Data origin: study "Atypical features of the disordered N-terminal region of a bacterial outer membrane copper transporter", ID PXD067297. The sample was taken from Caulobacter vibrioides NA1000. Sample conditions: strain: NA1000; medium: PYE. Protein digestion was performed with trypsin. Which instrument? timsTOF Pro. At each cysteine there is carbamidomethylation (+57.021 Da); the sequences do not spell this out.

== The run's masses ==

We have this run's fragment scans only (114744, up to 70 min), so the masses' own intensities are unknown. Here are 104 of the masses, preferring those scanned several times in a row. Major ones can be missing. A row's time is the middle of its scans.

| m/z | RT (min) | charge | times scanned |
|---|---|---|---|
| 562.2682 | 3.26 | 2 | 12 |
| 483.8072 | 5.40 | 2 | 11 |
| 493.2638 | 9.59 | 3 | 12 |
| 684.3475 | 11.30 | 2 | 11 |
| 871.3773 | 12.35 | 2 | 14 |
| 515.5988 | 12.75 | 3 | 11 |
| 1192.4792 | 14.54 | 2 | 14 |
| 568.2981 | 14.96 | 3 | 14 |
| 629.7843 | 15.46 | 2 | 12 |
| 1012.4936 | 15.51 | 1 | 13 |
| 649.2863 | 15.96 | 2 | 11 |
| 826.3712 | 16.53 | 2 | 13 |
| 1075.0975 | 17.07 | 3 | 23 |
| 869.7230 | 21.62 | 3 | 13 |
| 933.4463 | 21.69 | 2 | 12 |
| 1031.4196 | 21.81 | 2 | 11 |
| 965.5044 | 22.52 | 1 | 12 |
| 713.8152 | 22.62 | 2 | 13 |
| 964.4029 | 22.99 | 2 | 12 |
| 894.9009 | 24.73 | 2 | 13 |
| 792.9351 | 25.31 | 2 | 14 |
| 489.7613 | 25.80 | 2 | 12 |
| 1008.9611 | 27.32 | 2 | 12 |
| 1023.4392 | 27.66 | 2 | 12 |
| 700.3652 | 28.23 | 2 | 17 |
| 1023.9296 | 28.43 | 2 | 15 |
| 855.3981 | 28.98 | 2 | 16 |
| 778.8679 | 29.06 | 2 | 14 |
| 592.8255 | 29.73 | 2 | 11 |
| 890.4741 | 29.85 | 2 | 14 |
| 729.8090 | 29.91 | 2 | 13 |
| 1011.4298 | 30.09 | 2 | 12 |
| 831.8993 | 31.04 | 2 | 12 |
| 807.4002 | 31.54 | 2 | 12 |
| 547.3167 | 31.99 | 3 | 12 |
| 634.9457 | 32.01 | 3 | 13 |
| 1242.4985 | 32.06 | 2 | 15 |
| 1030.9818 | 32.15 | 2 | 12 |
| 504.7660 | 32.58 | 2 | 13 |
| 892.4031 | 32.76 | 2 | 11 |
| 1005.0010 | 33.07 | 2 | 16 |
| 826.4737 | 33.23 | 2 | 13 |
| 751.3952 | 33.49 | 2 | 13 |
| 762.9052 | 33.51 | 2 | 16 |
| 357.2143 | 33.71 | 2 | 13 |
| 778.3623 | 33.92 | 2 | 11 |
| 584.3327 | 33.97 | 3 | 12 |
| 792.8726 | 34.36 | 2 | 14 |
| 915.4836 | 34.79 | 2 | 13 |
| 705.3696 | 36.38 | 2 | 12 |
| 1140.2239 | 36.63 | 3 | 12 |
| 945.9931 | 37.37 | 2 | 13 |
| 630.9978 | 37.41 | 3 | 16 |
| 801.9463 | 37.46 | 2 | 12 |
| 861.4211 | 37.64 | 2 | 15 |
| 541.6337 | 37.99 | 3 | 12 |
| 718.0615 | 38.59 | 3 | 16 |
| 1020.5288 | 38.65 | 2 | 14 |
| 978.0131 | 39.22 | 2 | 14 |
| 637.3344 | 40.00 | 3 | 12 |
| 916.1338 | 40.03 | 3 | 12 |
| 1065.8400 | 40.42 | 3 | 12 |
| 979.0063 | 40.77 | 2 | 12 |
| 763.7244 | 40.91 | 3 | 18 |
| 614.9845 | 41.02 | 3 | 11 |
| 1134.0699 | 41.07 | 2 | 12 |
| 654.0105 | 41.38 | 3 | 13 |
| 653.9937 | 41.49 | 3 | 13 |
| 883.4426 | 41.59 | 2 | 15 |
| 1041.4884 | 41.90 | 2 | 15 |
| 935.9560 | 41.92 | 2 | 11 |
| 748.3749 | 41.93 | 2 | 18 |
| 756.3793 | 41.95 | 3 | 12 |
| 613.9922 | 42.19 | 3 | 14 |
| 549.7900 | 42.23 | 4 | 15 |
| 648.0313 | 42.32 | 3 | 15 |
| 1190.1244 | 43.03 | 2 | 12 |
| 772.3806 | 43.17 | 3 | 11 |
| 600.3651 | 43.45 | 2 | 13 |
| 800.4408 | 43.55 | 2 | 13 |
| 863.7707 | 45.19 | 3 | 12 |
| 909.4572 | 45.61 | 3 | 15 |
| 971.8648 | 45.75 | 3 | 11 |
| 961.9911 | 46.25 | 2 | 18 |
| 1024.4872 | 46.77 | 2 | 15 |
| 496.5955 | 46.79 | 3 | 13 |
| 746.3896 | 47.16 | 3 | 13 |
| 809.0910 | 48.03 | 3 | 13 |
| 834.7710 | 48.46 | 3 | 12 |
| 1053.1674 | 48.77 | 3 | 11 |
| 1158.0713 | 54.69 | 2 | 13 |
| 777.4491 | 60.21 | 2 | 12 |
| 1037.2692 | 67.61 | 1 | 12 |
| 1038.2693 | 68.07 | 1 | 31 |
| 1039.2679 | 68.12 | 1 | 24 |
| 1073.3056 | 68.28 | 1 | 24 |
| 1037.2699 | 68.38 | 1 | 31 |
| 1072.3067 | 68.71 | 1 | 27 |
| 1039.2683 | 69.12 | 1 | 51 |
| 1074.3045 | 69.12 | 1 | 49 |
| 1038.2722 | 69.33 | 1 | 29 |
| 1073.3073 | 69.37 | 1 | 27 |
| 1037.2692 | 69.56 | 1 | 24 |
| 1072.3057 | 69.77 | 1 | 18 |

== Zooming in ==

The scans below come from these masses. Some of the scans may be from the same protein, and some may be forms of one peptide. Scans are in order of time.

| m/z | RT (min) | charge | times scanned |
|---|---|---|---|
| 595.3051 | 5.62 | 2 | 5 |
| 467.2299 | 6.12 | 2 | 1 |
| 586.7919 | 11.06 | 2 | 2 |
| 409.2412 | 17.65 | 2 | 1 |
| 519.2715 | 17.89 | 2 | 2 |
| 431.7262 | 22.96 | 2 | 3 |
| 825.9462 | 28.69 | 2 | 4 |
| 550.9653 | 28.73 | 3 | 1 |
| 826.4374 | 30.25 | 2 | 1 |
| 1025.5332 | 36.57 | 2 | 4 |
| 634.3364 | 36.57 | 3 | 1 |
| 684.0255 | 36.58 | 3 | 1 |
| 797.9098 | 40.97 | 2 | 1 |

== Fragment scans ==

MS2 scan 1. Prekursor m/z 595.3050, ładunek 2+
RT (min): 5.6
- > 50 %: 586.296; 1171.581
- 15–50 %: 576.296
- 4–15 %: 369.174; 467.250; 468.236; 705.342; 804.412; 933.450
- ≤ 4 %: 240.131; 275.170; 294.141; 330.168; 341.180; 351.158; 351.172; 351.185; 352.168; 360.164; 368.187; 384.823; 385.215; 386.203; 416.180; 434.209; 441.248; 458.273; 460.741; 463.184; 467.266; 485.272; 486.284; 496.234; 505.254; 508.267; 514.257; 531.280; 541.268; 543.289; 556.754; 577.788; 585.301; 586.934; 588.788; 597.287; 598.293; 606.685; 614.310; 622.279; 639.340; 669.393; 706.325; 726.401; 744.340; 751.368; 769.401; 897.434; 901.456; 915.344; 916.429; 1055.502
Ions assigned: y2 +QK at 275.170; y4 +TE at 505.254; y5 +A at 576.296; y6 +E at 705.342; y7 +V at 804.412; y8 +E at 933.450; y9^2+ +K at 531.280; b3 +QKE at 386.203; b4 +V at 485.272; b5 +E at 614.310; y8-NH3 at 916.429; b2-NH3 at 240.131; b3-H2O at 368.187; b3-NH3 at 369.174; b4-H2O at 467.266; b5-NH3 at 597.287; b8-H2O at 897.434; p-H2O^2+ at 586.296
Leading candidate: QKEVEATEQK (0.99)
Protein: OmpH-like outer membrane protein (CCNA_01991, A0A0H3C992)

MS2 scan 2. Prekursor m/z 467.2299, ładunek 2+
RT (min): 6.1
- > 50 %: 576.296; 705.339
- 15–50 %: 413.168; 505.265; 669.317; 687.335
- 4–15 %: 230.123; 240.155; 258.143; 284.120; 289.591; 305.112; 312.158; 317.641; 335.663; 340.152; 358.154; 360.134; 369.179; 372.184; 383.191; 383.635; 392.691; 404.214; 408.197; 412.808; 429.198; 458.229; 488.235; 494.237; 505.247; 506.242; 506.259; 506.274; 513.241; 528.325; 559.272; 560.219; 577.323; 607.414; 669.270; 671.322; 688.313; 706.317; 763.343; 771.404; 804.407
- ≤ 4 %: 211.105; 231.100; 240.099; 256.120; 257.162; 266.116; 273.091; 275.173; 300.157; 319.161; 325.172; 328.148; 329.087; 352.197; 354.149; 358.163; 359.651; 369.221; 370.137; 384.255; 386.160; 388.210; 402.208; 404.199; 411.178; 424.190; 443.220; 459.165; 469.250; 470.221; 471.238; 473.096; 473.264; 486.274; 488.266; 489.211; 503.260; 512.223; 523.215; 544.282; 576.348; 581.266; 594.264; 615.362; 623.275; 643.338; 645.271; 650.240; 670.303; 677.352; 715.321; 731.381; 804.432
Relative to scan 1, the neutral mass is about 256.15 Da lighter. Recurring here: that scan's y2, y4, y5, y6 and y7. Shifted by that mass: scan 1's b5 to 358.163 (b3 here).
Ions assigned: y2 +QK at 275.173; y3 +E at 404.214; y4 +T at 505.265; y5 +A at 576.296; y6 +E at 705.339; y7 +V at 804.407; b3 +EVE at 358.163; b4 +A at 429.198; y2-H2O at 257.162; y2-NH3 at 258.143; y4-NH3 at 488.235; y5-NH3 at 559.272; y6-H2O at 687.335; y6-NH3 at 688.313; b2-H2O at 211.105; b3-H2O at 340.152; p-H2O^2+ at 458.229; int. TE at 231.100; int. VEA at 300.157
Leading candidate: EVEATEQK (0.99)
Protein: OmpH-like outer membrane protein (CCNA_01991, A0A0H3C992)

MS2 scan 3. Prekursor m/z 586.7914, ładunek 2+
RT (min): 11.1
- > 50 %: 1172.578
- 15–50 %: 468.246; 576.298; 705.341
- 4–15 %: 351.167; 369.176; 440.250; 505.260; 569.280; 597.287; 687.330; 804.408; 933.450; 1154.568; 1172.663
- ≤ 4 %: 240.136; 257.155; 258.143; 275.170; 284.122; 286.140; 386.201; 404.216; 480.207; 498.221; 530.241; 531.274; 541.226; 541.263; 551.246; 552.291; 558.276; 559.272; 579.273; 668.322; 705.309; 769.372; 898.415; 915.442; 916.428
Relative to scan 1, the neutral mass is about 17.03 Da lighter. The peaks in common include that scan's y2, y4, y5, y6, y7, y8 and y9^2+. Moved by the same mass: scan 1's b3 to 369.176, b4 to 468.246, b5 to 597.287.
Ions assigned: y2 +QK at 275.170; y3 +E at 404.216; y4 +T at 505.260; y5 +A at 576.298; y6 +E at 705.341; y7 +V at 804.408; y8 +E at 933.450; y9^2+ +K at 531.274; b2 +(-17.03)-QK at 240.136; b3 +E at 369.176; b4 +V at 468.246; b5 +E at 597.287; b6 +A at 668.322; b7 +T at 769.372; b8 +E at 898.415; y2-NH3 at 258.143; y3-H2O at 386.201; y5-NH3 at 559.272; y6-H2O at 687.330; y8-H2O at 915.442; y8-NH3 at 916.428; b3-H2O at 351.167; b5-H2O at 579.273; a4 at 440.250; p at 1172.578
Leading candidate: (-17.03)-QKEVEATEQK (0.99)
Protein: OmpH-like outer membrane protein (CCNA_01991, A0A0H3C992)

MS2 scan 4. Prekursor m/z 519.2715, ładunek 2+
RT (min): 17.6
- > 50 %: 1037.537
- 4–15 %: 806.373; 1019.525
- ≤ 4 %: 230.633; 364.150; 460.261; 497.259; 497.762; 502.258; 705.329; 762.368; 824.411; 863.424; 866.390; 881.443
Ions assigned: y3 +RER at 460.261; b7 at 863.424; y5-NH3 at 705.329; y6-NH3 at 806.373; p at 1037.537
Leading candidate: TLTFDRER (0.90)
Protein: OmpH-like outer membrane protein (CCNA_01991, A0A0H3C992)

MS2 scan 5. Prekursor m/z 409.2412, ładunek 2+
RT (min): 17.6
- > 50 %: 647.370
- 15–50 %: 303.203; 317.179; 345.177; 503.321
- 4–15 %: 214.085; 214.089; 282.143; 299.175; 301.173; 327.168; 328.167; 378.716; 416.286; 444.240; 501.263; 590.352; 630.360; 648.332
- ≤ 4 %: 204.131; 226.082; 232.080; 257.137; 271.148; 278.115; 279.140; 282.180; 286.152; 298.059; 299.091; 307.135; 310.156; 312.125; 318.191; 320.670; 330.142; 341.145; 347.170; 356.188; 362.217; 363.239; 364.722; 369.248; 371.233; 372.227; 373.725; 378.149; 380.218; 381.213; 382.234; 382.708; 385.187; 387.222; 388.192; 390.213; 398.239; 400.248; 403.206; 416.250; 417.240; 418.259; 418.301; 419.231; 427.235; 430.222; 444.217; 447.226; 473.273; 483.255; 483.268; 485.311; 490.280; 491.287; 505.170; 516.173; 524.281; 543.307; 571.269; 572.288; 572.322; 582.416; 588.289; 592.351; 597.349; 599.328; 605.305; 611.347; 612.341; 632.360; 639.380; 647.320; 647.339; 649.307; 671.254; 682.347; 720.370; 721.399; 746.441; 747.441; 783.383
Ions assigned: y2 +GK at 204.131; y3 +V at 303.203; y4 +L at 416.286; y5 +S at 503.321; y6 +S at 590.352; y7 +G at 647.370; y8 +V at 746.441; y8^2+ at 373.725; y5-H2O at 485.311; y8-H2O^2+ at 364.722; int. GSSL at 345.177; int. SSLV at 387.222
Leading candidate: AVGSSLVGK (0.99)
Protein: OmpH-like outer membrane protein (CCNA_01991, A0A0H3C992)

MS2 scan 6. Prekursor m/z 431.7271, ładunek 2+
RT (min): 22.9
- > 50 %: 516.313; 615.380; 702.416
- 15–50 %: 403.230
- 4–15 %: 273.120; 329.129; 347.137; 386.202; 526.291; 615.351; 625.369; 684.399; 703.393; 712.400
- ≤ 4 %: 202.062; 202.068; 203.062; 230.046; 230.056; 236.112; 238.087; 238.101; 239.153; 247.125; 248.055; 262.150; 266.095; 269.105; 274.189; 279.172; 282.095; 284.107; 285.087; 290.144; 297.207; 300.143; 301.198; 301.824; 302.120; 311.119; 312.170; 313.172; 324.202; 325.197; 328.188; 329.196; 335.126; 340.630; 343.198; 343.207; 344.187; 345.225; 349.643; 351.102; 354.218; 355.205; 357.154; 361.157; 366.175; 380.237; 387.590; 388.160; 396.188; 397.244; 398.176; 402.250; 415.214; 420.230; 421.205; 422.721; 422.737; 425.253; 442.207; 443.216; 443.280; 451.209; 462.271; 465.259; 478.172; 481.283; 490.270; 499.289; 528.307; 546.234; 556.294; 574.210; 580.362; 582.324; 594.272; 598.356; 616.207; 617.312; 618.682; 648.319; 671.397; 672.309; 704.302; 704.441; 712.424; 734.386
Ions assigned: y2 +DR at 290.144; y3 +L at 403.230; y4 +L at 516.313; y5 +V at 615.380; y6 +S at 702.416; b3 +CSV at 347.137; y2-NH3 at 273.120; y3-NH3 at 386.202; y4-NH3 at 499.289; y5-NH3 at 598.356; y6-H2O at 684.399; y6-NH3^2+ at 343.198; b2-H2O at 230.056; b3-H2O at 329.129; b4-H2O at 442.207; p-H2O^2+ at 422.721
Leading candidate: CSVLLDR (0.99)
Protein: OmpH-like outer membrane protein (CCNA_01991, A0A0H3C992)

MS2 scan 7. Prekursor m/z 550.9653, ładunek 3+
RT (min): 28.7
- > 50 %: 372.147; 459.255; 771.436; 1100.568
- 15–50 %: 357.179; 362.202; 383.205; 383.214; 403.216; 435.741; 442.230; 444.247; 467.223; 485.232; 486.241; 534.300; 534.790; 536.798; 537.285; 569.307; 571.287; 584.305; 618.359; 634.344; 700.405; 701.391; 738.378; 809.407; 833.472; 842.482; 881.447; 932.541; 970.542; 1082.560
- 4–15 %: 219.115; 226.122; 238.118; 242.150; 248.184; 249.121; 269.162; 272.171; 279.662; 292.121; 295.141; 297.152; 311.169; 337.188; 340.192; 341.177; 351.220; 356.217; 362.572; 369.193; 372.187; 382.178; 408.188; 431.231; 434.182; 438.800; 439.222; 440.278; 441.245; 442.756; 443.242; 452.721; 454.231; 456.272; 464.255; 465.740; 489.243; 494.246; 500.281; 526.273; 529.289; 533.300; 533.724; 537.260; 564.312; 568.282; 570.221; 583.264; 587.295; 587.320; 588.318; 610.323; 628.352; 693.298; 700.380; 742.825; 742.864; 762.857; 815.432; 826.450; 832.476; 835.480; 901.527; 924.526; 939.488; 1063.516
Ions assigned: y3 +TNK at 362.202; y4 +P at 459.255; y5 +Q at 587.320; y6 +L at 700.405; y7 +A at 771.436; y8 +A at 842.482; y10 +GA at 970.542; y11^2+ +P at 534.300; b3 +LDQ at 357.179; b4 +Q at 485.232; b5 +V at 584.305; b7 +PG at 738.378; b8 +A at 809.407; y4-H2O at 441.245; y4-NH3 at 442.230; y5-H2O at 569.307; b4-H2O at 467.223
Leading candidate: LDQQVPGAAALQPTNK (0.99)
Protein: OmpH-like outer membrane protein (CCNA_01991, A0A0H3C992)

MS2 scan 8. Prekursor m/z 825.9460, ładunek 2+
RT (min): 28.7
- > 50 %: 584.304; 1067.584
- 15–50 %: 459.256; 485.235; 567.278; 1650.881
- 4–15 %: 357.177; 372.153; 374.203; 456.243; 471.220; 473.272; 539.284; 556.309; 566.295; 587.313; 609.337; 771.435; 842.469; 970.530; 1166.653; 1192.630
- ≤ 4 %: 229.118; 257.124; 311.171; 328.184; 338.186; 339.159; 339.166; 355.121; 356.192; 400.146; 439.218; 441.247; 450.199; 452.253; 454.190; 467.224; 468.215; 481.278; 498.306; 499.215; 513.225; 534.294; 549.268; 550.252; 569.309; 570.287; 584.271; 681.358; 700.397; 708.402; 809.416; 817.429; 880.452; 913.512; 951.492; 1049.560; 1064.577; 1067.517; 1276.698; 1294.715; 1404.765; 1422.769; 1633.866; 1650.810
Same neutral mass as scan 7, in a different charge state and at about the same time. Recurring here: that scan's b8, y4, y5, y6, y7, y8, y10 and y11^2+.
Ions assigned: y4 at 459.256; y5 +Q at 587.313; y6 +L at 700.397; y7 +A at 771.435; y8 +A at 842.469; y9 +A at 913.512; y10 +G at 970.530; y11 +P at 1067.584; y11^2+ at 534.294; y12 +V at 1166.653; y13 +Q at 1294.715; y14 +Q at 1422.769; b2 +LD at 229.118; b3 +Q at 357.177; b4 +Q at 485.235; b5 +V at 584.304; b6 +P at 681.358; b8 +GA at 809.416; b9 +A at 880.452; b10 +A at 951.492; b11 +L at 1064.577; b12 +Q at 1192.630; y4-H2O at 441.247; y5-H2O at 569.309; y5-NH3 at 570.287; y13-H2O at 1276.698; y14-H2O at 1404.765; b3-H2O at 339.166; b4-H2O at 467.224; b4-NH3 at 468.215; b5-H2O at 566.295; b5-NH3 at 567.278; a5 at 556.309; p-NH3^2+ at 817.429; p at 1650.881; int. QQ at 257.124; int. QQV at 356.192; int. DQQ at 372.153; int. DQQV at 471.220; int. PGAAAL at 481.278
Leading candidate: LDQQVPGAAALQPTNK (0.99)
Protein: OmpH-like outer membrane protein (CCNA_01991, A0A0H3C992)

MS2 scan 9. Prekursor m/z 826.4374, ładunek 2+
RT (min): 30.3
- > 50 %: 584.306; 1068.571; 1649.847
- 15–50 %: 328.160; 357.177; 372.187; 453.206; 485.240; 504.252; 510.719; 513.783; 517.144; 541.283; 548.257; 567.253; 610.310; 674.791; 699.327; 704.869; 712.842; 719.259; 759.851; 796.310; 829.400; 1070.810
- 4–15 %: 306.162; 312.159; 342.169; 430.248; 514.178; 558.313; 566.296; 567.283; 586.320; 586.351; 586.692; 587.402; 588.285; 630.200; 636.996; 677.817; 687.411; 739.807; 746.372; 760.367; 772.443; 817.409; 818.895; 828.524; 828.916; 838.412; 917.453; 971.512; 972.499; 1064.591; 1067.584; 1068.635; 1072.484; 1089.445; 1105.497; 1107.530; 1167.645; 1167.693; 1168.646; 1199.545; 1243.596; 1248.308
Ions assigned: y10 at 971.512; y11 +P at 1068.571; y12 +V at 1167.645; b3 +LDQ at 357.177; b4 +Q at 485.240; b5 +V at 584.306; b11 at 1064.591; b5-H2O at 566.296; b5-NH3 at 567.283
Leading candidate: LDQQVPGAAALQPTN(+0.98)K (0.40); alternatively LDQQVPGAAALQ(+0.98)PTNK (0.20)
The peaks do not settle the modification site.
Protein: OmpH-like outer membrane protein (CCNA_01991, A0A0H3C992), if the peptide is right

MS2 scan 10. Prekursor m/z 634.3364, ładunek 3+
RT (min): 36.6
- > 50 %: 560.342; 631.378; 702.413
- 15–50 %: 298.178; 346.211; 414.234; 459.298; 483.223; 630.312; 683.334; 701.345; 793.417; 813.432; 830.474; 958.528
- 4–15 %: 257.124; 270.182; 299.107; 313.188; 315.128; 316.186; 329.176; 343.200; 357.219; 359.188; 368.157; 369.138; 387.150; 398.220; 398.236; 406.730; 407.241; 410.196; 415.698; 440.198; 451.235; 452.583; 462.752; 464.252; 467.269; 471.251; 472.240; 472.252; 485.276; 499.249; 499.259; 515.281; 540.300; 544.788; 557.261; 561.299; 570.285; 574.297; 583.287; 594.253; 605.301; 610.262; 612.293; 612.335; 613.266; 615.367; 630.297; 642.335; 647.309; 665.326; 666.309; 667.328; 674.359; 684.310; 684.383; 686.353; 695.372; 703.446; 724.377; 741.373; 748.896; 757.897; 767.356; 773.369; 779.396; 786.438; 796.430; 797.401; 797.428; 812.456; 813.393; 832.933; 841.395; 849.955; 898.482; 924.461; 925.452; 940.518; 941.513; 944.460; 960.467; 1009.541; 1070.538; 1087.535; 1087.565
Ions assigned: y3 +QAK at 346.211; y4 +L at 459.298; y5 +T at 560.342; y6 +A at 631.378; y7 +A at 702.413; y8 +Q at 830.474; y9 +Q at 958.528; y10 +E at 1087.565; y14^2+ at 757.897; y15^2+ +A at 793.417; y16^2+ +I at 849.955; b3 +TTI at 316.186; b5 +AQ at 515.281; b6 +D at 630.312; b7 +A at 701.345; y3-NH3 at 329.176; y7-NH3^2+ at 343.200; y8-H2O at 812.456; y8-NH3 at 813.432; y8-H2O^2+ at 406.730; y9-H2O at 940.518; y9-NH3 at 941.513; y9-NH3^2+ at 471.251; y10-NH3 at 1070.538; y14-H2O^2+ at 748.896; b3-H2O at 298.178; b6-H2O at 612.293; b7-H2O at 683.334; b7-NH3 at 684.310; b8-H2O at 796.430; b8-NH3 at 797.401; b9-H2O at 925.452; int. QQ at 257.124; int. IAQ at 313.188; int. AQD at 315.128; int. TIAQ at 414.234; int. LEQQ at 499.249
Leading candidate: TTIAQDALEQQAATLQAK (0.99)
Protein: OmpH-like outer membrane protein (CCNA_01991, A0A0H3C992)

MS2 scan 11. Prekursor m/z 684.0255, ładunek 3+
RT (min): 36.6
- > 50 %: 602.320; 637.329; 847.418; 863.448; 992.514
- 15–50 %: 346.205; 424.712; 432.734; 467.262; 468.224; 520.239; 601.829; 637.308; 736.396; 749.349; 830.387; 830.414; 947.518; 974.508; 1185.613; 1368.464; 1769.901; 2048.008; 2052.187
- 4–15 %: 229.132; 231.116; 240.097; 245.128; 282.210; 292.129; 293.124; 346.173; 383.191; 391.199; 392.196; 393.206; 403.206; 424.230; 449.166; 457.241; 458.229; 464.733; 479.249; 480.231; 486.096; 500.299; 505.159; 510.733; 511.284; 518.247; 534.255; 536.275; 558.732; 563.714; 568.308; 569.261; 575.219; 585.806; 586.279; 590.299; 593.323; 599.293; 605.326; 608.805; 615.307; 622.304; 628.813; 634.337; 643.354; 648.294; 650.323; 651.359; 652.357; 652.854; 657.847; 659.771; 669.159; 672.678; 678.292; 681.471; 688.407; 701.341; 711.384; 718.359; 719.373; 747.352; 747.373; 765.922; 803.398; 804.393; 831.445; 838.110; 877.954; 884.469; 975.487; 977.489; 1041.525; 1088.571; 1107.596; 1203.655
Ions assigned: y3 +AQK at 346.205; y5 +YQ at 637.329; y6 +V at 736.396; y7^2+ +Q at 432.734; y8 +Q at 992.514; y10^2+ +PI at 601.829; y11^2+ +T at 652.357; y13^2+ +LN at 765.922; b3 +VYQ at 391.199; b4 +E at 520.239; b6 +LN at 747.373; y4-NH3 at 457.241; y6-NH3 at 719.373; y7-NH3 at 847.418; y8-NH3 at 975.487; y9-NH3 at 1088.571; y10-NH3 at 1185.613; y10-NH3^2+ at 593.323; y11-H2O^2+ at 643.354; y15-H2O at 1769.901; b2-H2O at 245.128; b5-H2O at 615.307; b7-H2O at 830.414; b9-NH3 at 1041.525; int. PIQQ at 467.262; int. YQEL at 534.255; y11^2+ iso1 at 652.854
Leading candidate: VYQELNTPIQQVYQAQK (0.99)
Protein: OmpH-like outer membrane protein (CCNA_01991, A0A0H3C992)

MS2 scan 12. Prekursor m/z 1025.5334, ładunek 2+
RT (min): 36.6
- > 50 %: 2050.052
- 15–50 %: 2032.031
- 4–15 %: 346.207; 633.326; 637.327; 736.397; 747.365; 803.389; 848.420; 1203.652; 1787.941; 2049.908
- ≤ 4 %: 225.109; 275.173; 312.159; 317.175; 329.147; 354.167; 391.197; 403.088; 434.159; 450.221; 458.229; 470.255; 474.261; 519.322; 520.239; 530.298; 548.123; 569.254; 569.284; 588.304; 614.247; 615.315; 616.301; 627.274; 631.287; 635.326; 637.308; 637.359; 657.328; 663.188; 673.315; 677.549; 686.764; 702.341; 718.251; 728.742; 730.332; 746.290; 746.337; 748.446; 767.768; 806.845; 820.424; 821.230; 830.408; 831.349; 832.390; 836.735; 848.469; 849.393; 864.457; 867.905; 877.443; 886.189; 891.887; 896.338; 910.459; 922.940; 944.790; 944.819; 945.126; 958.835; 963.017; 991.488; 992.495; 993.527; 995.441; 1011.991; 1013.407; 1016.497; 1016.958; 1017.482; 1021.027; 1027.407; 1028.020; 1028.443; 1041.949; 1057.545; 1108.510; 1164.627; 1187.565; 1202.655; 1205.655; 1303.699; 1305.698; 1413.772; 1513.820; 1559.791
The same neutral mass as scan 11, at another charge and at about the same time. The peaks in common include scan 11's b3, b4, b6, y3, y5 and y6.
Ions assigned: y2 +QK at 275.173; y3 +A at 346.207; y4 +Q at 474.261; y5 +Y at 637.327; y6 +V at 736.397; y7 +Q at 864.457; y10 +PIQ at 1202.655; y11 +T at 1303.699; y15 at 1787.941; b3 +VYQ at 391.197; b4 +E at 520.239; b5 +L at 633.326; b6 +N at 747.365; b7 +T at 848.420; y13-NH3 at 1513.820; b5-H2O at 615.315; b5-NH3 at 616.301; b6-NH3 at 730.332; b7-H2O at 830.408; b13-NH3 at 1559.791; a7 at 820.424; p at 2050.052
Leading candidate: VYQELNTPIQQVYQAQK (0.99)
Protein: OmpH-like outer membrane protein (CCNA_01991, A0A0H3C992)

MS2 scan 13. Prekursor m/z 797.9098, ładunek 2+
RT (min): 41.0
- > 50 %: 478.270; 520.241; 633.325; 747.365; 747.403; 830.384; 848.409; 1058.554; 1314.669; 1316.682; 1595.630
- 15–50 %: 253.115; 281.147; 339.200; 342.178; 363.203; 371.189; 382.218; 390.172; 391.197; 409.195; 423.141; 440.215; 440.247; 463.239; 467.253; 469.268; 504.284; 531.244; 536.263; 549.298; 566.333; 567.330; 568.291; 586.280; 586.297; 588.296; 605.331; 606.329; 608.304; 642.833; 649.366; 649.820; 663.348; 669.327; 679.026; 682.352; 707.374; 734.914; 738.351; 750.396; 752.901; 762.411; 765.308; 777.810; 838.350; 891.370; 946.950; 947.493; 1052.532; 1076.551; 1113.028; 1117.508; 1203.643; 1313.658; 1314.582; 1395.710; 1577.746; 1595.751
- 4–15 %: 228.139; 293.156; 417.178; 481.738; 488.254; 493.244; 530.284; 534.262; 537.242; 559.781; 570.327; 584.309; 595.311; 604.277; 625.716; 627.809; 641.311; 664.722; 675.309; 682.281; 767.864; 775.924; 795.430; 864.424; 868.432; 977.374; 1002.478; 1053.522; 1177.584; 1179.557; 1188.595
Against scan 12, the neutral mass is about 455.25 Da lighter. Shared peaks include scan 12's b3, b4, b5, b6 and b7. Shifted by that mass: scan 12's y6 to 281.147 (y2 here), y10 to 747.403 (y6 here).
Ions assigned: y2 +VY at 281.147; y6 at 747.403; b3 +VYQ at 391.197; b4 +E at 520.241; b5 +L at 633.325; b6 +N at 747.365; b7 +T at 848.409; b9 +PI at 1058.554; b11 +QQ at 1314.669; b12-H2O at 1395.710; a3 at 363.203; a5 at 605.331; int. PIQ at 339.200; int. QEL at 371.189; int. TPIQ at 440.247; int. PIQQV at 566.333
Leading candidate: VYQELNTPIQQVY (0.99)
Protein: OmpH-like outer membrane protein (CCNA_01991, A0A0H3C992)

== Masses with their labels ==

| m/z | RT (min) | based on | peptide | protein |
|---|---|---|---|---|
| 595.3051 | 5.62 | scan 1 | QKEVEATEQK | OmpH-like outer membrane protein (A0A0H3C992) |
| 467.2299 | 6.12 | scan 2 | EVEATEQK | OmpH-like outer membrane protein (A0A0H3C992) |
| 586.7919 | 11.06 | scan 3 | (-17.03)-QKEVEATEQK | OmpH-like outer membrane protein (A0A0H3C992) |
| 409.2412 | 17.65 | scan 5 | AVGSSLVGK | OmpH-like outer membrane protein (A0A0H3C992) |
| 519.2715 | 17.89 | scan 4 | TLTFDRER | OmpH-like outer membrane protein (A0A0H3C992) |
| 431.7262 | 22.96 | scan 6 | CSVLLDR | OmpH-like outer membrane protein (A0A0H3C992) |
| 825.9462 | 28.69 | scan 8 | LDQQVPGAAALQPTNK | OmpH-like outer membrane protein (A0A0H3C992) |
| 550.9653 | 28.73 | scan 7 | LDQQVPGAAALQPTNK | OmpH-like outer membrane protein (A0A0H3C992) |
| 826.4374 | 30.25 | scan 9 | LDQQVPGAAALQPTN(+0.98)K (only a guess) | OmpH-like outer membrane protein (A0A0H3C992), if the peptide is right |
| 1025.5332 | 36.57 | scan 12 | VYQELNTPIQQVYQAQK | OmpH-like outer membrane protein (A0A0H3C992) |
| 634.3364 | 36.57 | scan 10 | TTIAQDALEQQAATLQAK | OmpH-like outer membrane protein (A0A0H3C992) |
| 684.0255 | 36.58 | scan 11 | VYQELNTPIQQVYQAQK | OmpH-like outer membrane protein (A0A0H3C992) |
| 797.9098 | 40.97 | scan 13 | VYQELNTPIQQVY | OmpH-like outer membrane protein (A0A0H3C992) |

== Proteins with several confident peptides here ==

- Scans 1, 2, 3, 4, 5, 6, 7, 8, 10, 11, 12 and 13: 9 peptides of OmpH-like outer membrane protein (CCNA_01991, A0A0H3C992). These scans cover residues 53-61, 97-114, 126-135, 140-163 and 189-212 of its 212 residues. Scan 9 may belong here too.